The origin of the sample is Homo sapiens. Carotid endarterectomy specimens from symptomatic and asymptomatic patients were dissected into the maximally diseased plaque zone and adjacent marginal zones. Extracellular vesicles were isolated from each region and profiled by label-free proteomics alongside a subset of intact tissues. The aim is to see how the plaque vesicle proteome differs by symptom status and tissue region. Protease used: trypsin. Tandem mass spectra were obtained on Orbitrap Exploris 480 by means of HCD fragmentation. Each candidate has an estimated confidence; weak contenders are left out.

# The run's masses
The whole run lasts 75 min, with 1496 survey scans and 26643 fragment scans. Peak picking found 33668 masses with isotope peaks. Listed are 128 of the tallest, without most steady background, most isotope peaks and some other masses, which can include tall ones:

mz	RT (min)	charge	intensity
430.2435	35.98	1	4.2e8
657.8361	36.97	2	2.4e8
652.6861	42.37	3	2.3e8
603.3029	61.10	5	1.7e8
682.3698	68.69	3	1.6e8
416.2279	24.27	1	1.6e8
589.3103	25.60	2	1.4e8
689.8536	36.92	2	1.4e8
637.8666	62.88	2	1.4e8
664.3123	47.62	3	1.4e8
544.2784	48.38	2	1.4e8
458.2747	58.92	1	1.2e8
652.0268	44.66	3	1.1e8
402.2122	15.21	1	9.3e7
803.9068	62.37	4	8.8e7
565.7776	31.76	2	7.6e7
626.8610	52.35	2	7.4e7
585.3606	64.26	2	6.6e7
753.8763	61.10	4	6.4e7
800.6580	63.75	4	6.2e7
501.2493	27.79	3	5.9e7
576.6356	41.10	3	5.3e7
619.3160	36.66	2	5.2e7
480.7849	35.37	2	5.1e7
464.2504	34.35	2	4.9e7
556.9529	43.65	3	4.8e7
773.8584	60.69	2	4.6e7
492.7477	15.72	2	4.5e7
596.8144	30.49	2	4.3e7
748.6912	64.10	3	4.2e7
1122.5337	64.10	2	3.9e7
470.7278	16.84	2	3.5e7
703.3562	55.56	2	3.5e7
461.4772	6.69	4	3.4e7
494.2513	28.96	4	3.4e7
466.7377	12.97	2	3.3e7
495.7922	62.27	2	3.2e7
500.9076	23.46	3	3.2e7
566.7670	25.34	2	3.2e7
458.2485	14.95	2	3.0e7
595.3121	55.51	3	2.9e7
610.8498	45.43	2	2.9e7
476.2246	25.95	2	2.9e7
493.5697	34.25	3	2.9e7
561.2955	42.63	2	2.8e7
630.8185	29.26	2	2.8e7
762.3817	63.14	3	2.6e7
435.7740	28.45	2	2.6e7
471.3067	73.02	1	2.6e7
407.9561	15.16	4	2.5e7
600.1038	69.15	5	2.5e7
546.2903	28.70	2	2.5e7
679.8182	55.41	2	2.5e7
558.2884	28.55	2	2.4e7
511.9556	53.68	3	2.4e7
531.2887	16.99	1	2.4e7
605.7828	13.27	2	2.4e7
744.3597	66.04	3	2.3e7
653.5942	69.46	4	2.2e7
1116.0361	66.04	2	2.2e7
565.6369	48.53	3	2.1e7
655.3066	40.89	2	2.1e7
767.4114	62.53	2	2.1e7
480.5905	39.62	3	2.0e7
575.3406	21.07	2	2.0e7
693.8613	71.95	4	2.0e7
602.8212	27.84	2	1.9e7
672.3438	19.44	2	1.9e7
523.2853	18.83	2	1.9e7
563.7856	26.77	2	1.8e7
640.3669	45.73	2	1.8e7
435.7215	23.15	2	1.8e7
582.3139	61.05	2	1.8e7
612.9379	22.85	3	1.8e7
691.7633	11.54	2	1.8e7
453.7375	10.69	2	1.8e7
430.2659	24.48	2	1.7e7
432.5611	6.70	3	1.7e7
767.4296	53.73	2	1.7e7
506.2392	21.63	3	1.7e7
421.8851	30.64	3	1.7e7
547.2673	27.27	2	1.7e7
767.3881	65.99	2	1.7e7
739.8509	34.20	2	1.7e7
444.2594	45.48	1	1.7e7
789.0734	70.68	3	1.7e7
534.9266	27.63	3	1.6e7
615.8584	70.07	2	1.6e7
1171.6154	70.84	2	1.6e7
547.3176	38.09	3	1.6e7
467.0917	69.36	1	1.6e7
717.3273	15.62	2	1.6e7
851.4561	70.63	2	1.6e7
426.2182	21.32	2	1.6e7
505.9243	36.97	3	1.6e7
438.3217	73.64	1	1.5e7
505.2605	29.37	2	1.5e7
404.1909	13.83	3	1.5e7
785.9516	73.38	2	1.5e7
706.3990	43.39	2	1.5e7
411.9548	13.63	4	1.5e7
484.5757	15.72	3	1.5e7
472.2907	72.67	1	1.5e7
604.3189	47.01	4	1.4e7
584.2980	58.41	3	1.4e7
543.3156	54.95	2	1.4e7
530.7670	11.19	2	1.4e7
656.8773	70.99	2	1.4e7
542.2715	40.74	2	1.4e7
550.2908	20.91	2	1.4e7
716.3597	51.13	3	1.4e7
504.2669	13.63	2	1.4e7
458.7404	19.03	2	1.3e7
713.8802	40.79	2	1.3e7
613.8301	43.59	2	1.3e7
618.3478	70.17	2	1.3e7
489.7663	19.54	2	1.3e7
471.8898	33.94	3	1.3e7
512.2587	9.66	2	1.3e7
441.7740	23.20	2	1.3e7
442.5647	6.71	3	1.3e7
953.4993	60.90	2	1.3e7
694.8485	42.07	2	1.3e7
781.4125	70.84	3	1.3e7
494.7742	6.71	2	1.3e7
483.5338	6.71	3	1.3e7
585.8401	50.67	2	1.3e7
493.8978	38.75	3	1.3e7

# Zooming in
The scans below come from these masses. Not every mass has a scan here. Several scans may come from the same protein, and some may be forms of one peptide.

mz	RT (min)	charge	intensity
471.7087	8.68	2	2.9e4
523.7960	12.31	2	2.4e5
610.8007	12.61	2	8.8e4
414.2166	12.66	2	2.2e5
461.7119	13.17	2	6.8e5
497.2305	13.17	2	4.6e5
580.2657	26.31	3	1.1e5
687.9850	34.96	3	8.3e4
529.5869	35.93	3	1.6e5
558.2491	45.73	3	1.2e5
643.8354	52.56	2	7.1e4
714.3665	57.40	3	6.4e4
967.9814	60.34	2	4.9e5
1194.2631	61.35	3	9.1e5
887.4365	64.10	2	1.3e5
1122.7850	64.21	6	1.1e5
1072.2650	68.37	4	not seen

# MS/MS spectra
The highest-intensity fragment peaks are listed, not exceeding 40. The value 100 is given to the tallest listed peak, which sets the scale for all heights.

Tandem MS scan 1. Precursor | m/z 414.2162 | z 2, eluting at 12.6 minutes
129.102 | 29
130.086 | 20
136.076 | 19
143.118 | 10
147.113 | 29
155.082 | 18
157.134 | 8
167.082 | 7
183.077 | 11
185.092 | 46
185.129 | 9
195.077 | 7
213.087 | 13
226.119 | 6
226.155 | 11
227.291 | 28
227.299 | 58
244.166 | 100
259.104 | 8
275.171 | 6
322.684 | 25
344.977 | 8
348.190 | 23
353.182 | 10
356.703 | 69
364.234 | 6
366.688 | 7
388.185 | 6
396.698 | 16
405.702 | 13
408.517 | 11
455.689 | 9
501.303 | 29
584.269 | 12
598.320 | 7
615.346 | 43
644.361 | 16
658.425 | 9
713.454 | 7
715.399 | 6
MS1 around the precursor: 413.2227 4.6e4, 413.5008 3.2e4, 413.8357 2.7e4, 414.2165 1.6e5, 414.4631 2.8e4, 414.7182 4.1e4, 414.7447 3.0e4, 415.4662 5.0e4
Matches: {"DPNSGLPK": "confident, 99%"}
From: Drebrin-like protein (DBNL, Q9UJU6)
Fragment matches: y1-H2O at 129.102, y1-NH3 at 130.086, y1 at 147.113, a2 at 185.092, b2-H2O at 195.077, b2 at 213.087, y2-H2O at 226.155, y2 at 244.166, internal NSG at 259.104, y7-NH3^2+ at 348.190, y7^2+ at 356.703, parent-NH3^2+ at 405.702, y5 at 501.303, b6 at 584.269, y6-NH3 at 598.320, y6 at 615.346

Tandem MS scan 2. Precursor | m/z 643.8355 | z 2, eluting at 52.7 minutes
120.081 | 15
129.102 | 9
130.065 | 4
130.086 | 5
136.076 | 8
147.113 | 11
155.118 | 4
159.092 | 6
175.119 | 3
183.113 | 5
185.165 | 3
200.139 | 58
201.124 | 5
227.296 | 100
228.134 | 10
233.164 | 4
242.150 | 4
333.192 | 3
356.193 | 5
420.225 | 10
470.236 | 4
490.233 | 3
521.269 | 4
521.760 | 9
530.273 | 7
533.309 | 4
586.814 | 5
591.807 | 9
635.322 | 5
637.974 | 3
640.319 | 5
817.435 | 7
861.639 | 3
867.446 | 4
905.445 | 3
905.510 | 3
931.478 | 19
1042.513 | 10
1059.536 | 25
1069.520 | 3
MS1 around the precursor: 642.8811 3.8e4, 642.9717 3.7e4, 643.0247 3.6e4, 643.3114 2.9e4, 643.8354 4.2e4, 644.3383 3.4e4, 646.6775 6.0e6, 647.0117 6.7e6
Matches: {"NIQNFHISWK": "confident, 99%"}
From: Alpha-actinin-1 (ACTN1, P12814)
Fragment matches: imm. F at 120.081, y1-H2O at 129.102, y1-NH3 at 130.086, y1 at 147.113, imm. W at 159.092, internal IS-H2O at 183.113, a2 at 200.139, internal IS at 201.124, b2 at 228.134, internal IQ at 242.150, y2 at 333.192, b3 at 356.193, y3 at 420.225, b4 at 470.236, y8-H2O^2+ at 521.269, y8-NH3^2+ at 521.760, y8^2+ at 530.273, y4 at 533.309, y9^2+ at 586.814, parent-NH3^2+ at 635.322, y6 at 817.435, b7 at 867.446, y7 at 931.478, y8-NH3 at 1042.513, y8 at 1059.536

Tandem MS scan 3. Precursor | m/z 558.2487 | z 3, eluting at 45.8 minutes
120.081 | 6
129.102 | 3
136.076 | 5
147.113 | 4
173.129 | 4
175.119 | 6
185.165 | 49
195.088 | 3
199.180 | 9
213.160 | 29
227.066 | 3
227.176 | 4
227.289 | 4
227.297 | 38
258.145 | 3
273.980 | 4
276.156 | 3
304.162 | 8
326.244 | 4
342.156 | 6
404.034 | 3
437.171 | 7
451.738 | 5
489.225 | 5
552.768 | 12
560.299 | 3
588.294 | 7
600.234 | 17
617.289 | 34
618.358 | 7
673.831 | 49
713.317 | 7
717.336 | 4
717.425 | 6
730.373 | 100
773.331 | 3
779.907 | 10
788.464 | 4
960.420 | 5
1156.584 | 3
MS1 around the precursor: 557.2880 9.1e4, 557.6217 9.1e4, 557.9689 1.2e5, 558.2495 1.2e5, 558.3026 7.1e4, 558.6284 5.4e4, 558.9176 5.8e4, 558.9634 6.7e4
Matches: no reliable match

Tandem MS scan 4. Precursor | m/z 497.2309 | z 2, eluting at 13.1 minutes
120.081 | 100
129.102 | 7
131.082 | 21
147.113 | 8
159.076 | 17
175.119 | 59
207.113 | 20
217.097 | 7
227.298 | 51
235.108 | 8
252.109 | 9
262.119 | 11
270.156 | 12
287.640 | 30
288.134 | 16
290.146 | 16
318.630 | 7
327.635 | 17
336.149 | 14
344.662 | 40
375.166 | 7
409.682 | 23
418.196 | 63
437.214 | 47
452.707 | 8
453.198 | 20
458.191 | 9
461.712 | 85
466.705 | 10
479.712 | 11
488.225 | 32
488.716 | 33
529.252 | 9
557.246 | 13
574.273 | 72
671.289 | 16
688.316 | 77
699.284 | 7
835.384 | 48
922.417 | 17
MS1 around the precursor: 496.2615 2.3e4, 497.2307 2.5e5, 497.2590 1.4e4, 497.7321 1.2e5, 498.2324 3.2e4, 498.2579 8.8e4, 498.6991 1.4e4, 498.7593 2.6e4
Matches: {"ASFNHFDR": "confident, 99%"}
From: Alpha-actinin-1 (ACTN1, P12814) (or a close relative)
Fragment matches: imm. F at 120.081, a2 at 131.082, b2 at 159.076, y1 at 175.119, internal SF-CO at 207.113, internal SF-H2O at 217.097, internal SF at 235.108, internal NH at 252.109, internal FN at 262.119, y4^2+ at 287.640, b3-H2O at 288.134, y2 at 290.146, y5-NH3^2+ at 336.149, y5^2+ at 344.662, y6-NH3^2+ at 409.682, y6^2+ at 418.196, y3 at 437.214, y7-H2O^2+ at 452.707, y7-NH3^2+ at 453.198, y7^2+ at 461.712, parent-H2O^2+ at 488.225, parent-NH3^2+ at 488.716, a5 at 529.252, b5 at 557.246, y4 at 574.273, y5-NH3 at 671.289, y5 at 688.316, y6 at 835.384, y7 at 922.417

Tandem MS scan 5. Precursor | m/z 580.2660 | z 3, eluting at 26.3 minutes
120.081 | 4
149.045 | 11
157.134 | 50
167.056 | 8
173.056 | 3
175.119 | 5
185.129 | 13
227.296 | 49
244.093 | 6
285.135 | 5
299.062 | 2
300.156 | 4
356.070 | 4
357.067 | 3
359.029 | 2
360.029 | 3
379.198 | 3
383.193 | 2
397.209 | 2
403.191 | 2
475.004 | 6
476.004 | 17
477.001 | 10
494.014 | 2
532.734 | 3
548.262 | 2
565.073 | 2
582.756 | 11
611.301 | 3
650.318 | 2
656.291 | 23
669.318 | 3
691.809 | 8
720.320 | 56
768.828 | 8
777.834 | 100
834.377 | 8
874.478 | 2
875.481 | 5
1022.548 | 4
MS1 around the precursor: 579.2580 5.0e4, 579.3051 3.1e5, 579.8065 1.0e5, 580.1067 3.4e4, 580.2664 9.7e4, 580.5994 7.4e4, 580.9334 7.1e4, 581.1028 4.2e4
Matches: {"ALDGAFTEEN(+0.98)RAQC(+57.02)R": "leaning, 70%", "ALDGAFTEENRAQ(+0.98)C(+57.02)R": "doubtful, 30%"}
The doubt is over which residue is modified.
From: Talin-1 (TLN1, Q9Y490)
Fragment matches under the best match: imm. F at 120.081, a2 at 157.134, internal DG at 173.056, y1 at 175.119, b2 at 185.129, internal DGA at 244.093, b3 at 300.156, y6^2+ at 403.191, y9^2+ at 582.756, y10^2+ at 656.291, y11^2+ at 691.809, y12^2+ at 720.320, y13-H2O^2+ at 768.828, y13^2+ at 777.834, y14^2+ at 834.377

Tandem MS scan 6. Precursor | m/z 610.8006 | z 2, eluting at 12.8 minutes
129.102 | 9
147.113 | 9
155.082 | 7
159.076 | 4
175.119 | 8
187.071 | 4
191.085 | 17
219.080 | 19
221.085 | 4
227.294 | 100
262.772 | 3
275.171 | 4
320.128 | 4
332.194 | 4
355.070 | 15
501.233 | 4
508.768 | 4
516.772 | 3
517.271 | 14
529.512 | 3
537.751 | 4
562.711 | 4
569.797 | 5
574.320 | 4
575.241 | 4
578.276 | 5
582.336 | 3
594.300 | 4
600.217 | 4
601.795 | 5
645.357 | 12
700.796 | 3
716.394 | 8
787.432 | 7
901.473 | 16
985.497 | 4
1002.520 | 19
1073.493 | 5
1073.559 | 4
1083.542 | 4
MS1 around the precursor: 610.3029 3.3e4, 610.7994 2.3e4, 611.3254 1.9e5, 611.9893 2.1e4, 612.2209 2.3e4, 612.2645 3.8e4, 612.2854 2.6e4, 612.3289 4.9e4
Matches: {"M(+15.99)ATNAAAQN(+0.98)AIK": "tentative, 60%", "M(+15.99)ATNAAAQ(+0.98)NAIK": "doubtful, 35%"}
The doubt is over which residue is modified.
From: Talin-1 (TLN1, Q9Y490)
Fragment matches under the best match: y1-H2O at 129.102, y1 at 147.113, b2-CH4SO at 155.082, a2 at 191.085, b2 at 219.080, b3 at 320.128, y5 at 574.320, parent-H2O^2+ at 601.795, y6 at 645.357, y7 at 716.394, y8 at 787.432, y9 at 901.473, y10-NH3 at 985.497, y10 at 1002.520, y11 at 1073.559

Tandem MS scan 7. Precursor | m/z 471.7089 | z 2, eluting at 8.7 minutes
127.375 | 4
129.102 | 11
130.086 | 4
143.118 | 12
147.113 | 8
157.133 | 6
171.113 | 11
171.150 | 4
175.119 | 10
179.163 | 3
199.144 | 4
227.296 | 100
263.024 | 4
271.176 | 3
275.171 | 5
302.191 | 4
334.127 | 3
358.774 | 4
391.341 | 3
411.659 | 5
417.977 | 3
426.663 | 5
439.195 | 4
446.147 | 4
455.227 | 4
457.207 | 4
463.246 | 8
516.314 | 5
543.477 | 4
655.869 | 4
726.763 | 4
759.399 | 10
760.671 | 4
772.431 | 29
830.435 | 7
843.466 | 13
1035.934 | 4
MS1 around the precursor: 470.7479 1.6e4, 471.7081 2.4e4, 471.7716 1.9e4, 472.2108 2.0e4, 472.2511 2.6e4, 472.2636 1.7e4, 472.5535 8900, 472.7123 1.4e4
Matches: no peptide assigned

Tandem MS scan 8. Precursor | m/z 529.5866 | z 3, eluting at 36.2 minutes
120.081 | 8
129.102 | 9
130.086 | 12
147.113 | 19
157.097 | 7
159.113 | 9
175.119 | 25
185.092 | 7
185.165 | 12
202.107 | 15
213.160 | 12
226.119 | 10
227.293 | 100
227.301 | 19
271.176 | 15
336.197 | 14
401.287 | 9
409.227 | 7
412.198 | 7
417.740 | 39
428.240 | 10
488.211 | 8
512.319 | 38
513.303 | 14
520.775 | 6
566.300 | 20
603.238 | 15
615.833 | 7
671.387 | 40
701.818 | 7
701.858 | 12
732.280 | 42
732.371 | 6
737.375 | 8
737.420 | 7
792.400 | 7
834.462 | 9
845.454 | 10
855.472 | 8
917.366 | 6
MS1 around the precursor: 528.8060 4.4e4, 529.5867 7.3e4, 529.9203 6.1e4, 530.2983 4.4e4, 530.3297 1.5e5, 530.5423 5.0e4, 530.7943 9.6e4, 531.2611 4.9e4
Matches: {"DERSDEPSPQWLK": "fairly confident, 90%"}
From: Uncharacterized protein KIAA1671 (KIAA1671, Q9BY89)
Fragment matches: y1-H2O at 129.102, y1-NH3 at 130.086, y1 at 147.113, y5^2+ at 336.197, internal PQW at 412.198, y7^2+ at 428.240, b4 at 488.211, b5 at 603.238, y5 at 671.387, b6 at 732.280, y7 at 855.472

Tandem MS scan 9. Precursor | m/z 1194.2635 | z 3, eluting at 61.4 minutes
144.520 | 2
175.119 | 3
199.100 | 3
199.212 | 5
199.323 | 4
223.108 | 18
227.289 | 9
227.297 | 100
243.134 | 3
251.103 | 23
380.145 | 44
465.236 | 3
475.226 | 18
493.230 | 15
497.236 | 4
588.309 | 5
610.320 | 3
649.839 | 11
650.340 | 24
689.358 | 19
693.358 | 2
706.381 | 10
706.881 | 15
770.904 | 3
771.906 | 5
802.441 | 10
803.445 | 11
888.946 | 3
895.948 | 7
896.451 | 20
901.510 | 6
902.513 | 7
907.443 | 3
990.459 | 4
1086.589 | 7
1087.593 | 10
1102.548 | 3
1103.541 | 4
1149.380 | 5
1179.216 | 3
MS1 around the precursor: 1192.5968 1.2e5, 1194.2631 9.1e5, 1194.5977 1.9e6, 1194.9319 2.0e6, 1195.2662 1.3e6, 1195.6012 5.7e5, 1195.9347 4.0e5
Matches: no reliable match

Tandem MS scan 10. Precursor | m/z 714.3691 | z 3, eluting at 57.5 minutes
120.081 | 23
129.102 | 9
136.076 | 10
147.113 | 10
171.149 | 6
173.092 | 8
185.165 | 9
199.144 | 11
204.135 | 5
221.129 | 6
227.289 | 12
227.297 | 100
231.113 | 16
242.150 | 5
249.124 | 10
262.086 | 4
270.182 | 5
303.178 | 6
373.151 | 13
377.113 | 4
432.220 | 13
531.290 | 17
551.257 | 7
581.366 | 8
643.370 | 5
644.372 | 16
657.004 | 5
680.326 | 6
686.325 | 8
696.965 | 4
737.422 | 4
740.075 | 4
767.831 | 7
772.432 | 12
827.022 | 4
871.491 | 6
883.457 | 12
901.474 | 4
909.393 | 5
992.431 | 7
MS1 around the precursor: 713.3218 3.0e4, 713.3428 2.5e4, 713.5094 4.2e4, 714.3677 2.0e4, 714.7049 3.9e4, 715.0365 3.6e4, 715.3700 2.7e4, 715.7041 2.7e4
Matches: {"VVAPTISSPVC(+57.02)Q(+0.98)EQLVEAGR": "leaning, 80%"}
From: Talin-1 (TLN1, Q9Y490), if the peptide is right
Fragment matches: a2 at 171.149, b2 at 199.144, b3 at 270.182, y3 at 303.178, y4 at 432.220, y5 at 531.290, b6 at 581.366, y6 at 644.372, b8-H2O at 737.422, y7 at 772.432, y8-H2O at 883.457, y8 at 901.474

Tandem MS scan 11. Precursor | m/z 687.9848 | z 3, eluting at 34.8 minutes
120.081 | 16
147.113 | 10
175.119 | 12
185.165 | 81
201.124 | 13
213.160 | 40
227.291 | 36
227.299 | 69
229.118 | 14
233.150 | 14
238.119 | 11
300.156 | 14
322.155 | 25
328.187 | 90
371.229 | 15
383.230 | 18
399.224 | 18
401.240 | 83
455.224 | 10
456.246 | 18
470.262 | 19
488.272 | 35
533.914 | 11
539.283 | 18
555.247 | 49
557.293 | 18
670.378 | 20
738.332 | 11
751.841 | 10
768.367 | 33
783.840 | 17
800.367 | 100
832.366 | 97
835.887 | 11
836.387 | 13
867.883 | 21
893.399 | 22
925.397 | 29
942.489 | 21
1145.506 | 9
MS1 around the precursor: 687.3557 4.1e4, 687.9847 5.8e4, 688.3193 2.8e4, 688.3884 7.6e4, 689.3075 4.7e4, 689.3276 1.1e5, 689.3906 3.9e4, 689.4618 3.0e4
Matches: {"VLDAPGGGSVLVM(+31.99)EHMDM(+15.99)R": "doubtful, 30%", "VLDAPGGGSVLVMEHM(+31.99)DM(+15.99)R": "doubtful, 5%"}
The doubt is over which residue is modified.
From: Ketosamine-3-kinase (FN3KRP, Q9HA64), if the peptide is right
Fragment matches under the best match: y1 at 175.119, a2 at 185.165, b2 at 213.160, internal LDA at 300.156, y2 at 322.155, b3 at 328.187, a4 at 371.229, b4 at 399.224, internal PGGGSV at 455.224, y14-CH4SO^2+ at 751.841, y14^2+ at 783.840, y15-CH4SO^2+ at 800.367, y15^2+ at 832.366, y16-CH4SO^2+ at 835.887, y16-CH4SO^2+ 13C at 836.387, y16^2+ at 867.883, y17-CH4SO^2+ at 893.399, y17^2+ at 925.397, y9-CH4SO at 1145.506

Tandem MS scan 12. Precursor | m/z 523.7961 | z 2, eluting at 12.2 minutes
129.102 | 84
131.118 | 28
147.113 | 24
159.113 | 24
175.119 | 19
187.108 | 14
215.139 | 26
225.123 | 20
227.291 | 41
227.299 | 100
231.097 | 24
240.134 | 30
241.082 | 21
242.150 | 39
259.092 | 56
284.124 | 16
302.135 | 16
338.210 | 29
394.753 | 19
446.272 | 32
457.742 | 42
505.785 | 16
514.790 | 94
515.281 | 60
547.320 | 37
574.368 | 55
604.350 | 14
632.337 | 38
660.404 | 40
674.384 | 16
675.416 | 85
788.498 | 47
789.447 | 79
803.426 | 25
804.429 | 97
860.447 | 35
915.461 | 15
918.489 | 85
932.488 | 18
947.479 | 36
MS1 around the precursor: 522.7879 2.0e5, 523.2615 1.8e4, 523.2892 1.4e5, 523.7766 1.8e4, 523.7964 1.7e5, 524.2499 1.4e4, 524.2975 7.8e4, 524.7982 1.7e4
Matches: {"EEITGTLRK": "leaning, 75%"}
From: Talin-1 (TLN1, Q9Y490), if the peptide is right
Fragment matches: y1-H2O at 129.102, y1 at 147.113, a2 at 231.097, b2-H2O at 241.082, b2 at 259.092, y6^2+ at 338.210, y7^2+ at 394.753, parent-H2O^2+ at 514.790, parent-NH3^2+ at 515.281, y5 at 574.368, y6 at 675.416, y7 at 788.498

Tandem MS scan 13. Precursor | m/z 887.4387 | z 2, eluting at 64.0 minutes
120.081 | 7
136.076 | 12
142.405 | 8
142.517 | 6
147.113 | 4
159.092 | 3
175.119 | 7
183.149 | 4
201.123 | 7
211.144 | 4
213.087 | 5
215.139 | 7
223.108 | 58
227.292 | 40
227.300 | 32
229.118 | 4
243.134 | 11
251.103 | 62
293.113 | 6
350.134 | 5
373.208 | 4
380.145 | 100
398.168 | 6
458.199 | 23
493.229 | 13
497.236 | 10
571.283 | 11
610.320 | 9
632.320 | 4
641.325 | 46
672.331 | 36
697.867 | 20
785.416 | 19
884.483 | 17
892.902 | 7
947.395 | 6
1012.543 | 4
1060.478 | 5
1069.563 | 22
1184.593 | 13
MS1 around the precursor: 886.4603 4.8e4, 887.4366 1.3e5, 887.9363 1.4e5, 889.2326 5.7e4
Matches: no reliable match

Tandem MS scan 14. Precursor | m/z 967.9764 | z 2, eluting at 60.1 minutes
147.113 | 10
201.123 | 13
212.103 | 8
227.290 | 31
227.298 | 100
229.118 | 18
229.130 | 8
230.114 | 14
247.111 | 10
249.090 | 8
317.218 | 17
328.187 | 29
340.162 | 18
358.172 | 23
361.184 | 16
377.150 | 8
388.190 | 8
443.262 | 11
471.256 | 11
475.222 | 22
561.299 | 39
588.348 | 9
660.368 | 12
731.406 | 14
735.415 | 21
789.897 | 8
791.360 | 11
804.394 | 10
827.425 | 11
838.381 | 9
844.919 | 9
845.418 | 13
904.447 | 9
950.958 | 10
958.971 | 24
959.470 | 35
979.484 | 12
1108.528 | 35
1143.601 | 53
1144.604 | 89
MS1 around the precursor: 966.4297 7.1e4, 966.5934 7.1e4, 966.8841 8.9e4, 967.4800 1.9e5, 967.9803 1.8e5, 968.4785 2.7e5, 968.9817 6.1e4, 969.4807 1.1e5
Matches: {"AGTQIENIEEDFRDGLK": "confident, 99%"}
From: Alpha-actinin-1 (ACTN1, P12814)
Fragment matches: y1 at 147.113, b3-H2O at 212.103, b3 at 230.114, y3 at 317.218, b4-H2O at 340.162, b4 at 358.172, a5 at 443.262, b5 at 471.256, y5 at 588.348, y6 at 735.415, b8 at 827.425, b15^2+ at 838.381, parent-H2O^2+ at 958.971, parent-NH3^2+ at 959.470, y8 at 979.484, y9 at 1108.528

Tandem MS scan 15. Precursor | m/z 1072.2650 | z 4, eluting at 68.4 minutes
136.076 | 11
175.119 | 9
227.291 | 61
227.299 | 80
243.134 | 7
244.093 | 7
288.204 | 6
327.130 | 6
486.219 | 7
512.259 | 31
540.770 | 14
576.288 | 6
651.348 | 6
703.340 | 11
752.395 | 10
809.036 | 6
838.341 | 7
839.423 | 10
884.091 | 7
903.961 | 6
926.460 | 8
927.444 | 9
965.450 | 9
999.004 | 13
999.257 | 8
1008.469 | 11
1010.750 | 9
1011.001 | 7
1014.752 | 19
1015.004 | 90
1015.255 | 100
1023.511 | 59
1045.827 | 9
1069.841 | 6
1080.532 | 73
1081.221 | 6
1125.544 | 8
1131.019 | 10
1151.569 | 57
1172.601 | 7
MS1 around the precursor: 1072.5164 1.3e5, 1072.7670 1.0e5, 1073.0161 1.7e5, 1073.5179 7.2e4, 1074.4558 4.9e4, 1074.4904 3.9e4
Matches: {"VYQDM(+15.99)GQPLSHYLVSSSHNTYLLEDQLAGPSSTEAYIR": "fairly confident, 90%"}
From: 1-phosphatidylinositol 4,5-bisphosphate phosphodiesterase delta-1 (PLCD1, P51178)
Fragment matches: imm. Y at 136.076, y1 at 175.119, internal LE at 243.134, internal QD at 244.093, y2 at 288.204, internal LEDQ at 486.219, y9^2+ at 512.259, y10^2+ at 540.770, y11^2+ at 576.288, y5 at 651.348, y6 at 752.395, b7 at 838.341, y7 at 839.423, b23^3+ at 884.091, y8 at 926.460, b25^3+ at 965.450, y9 at 1023.511, b27^3+ at 1045.827, y10 at 1080.532, b20^2+ at 1131.019, y11 at 1151.569

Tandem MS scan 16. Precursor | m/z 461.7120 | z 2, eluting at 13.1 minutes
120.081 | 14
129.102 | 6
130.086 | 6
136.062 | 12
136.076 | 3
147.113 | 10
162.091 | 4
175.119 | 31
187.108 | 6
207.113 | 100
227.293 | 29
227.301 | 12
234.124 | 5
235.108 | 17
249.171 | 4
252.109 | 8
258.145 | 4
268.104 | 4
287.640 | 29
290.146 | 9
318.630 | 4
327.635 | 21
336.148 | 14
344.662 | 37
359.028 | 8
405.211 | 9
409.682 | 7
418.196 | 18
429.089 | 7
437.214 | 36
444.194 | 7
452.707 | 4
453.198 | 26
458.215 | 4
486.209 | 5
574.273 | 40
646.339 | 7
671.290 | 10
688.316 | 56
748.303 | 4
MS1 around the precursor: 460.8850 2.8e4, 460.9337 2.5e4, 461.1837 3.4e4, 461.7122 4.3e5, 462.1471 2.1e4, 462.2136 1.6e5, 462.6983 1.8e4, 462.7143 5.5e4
Compared with scan 4, the neutral mass is about 71.04 Da lighter. The two peak together, so the shorter may have broken off the longer in the ion source. Recurring here: scan 4's y1, y2, y3, y4, y4^2+, y5, y5^2+ and y6^2+. Moved by the same mass: scan 4's b5 to 486.209 (b4 here).
Matches: {"SFNHFDR": "confident, 99%"}
From: Alpha-actinin-1 (ACTN1, P12814) (or a close relative)
Fragment matches: imm. F at 120.081, y1 at 175.119, a2 at 207.113, b2 at 235.108, internal NH at 252.109, y4^2+ at 287.640, y2 at 290.146, y5-NH3^2+ at 336.148, y5^2+ at 344.662, y6-NH3^2+ at 409.682, y6^2+ at 418.196, y3 at 437.214, parent-H2O^2+ at 452.707, parent-NH3^2+ at 453.198, a4 at 458.215, b4 at 486.209, y4 at 574.273, y5-NH3 at 671.290, y5 at 688.316, b6 at 748.303

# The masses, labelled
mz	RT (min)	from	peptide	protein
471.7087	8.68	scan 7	not assigned	-
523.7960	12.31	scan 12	EEITGTLRK (uncertain)	TLN1, if the peptide is right
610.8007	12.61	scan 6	M(+15.99)ATNAAAQN(+0.98)AIK (site uncertain)	TLN1
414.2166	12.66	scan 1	DPNSGLPK	DBNL
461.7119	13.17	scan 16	SFNHFDR	ACTN1 (or a close relative)
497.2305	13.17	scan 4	ASFNHFDR	ACTN1 (or a close relative)
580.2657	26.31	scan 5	ALDGAFTEEN(+0.98)RAQC(+57.02)R (site uncertain)	TLN1
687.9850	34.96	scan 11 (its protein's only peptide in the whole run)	VLDAPGGGSVLVM(+31.99)EHMDM(+15.99)R (only a guess)	FN3KRP, if the peptide is right (rests on one peptide)
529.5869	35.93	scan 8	DERSDEPSPQWLK	KIAA1671
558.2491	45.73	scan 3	not assigned	-
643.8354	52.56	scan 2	NIQNFHISWK	ACTN1
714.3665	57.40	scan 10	VVAPTISSPVC(+57.02)Q(+0.98)EQLVEAGR (uncertain)	TLN1, if the peptide is right
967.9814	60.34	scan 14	AGTQIENIEEDFRDGLK	ACTN1
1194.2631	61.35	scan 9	not assigned	-
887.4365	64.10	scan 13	not assigned	-
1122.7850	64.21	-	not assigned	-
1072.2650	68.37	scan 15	VYQDM(+15.99)GQPLSHYLVSSSHNTYLLEDQLAGPSSTEAYIR	PLCD1

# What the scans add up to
- Scans 2, 4, 14 and 16: 4 peptides of Alpha-actinin-1 (ACTN1, P12814). These scans cover residues 48-64, 165-174 and 753-760 of its 892 residues. 2 of the peptides could also come from a close relative.
- Scans 5 and 6: 2 peptides of Talin-1 (TLN1, Q9Y490). These scans cover residues 899-910 and 1545-1559 of its 2541 residues. Scans 10 and 12 may belong here too.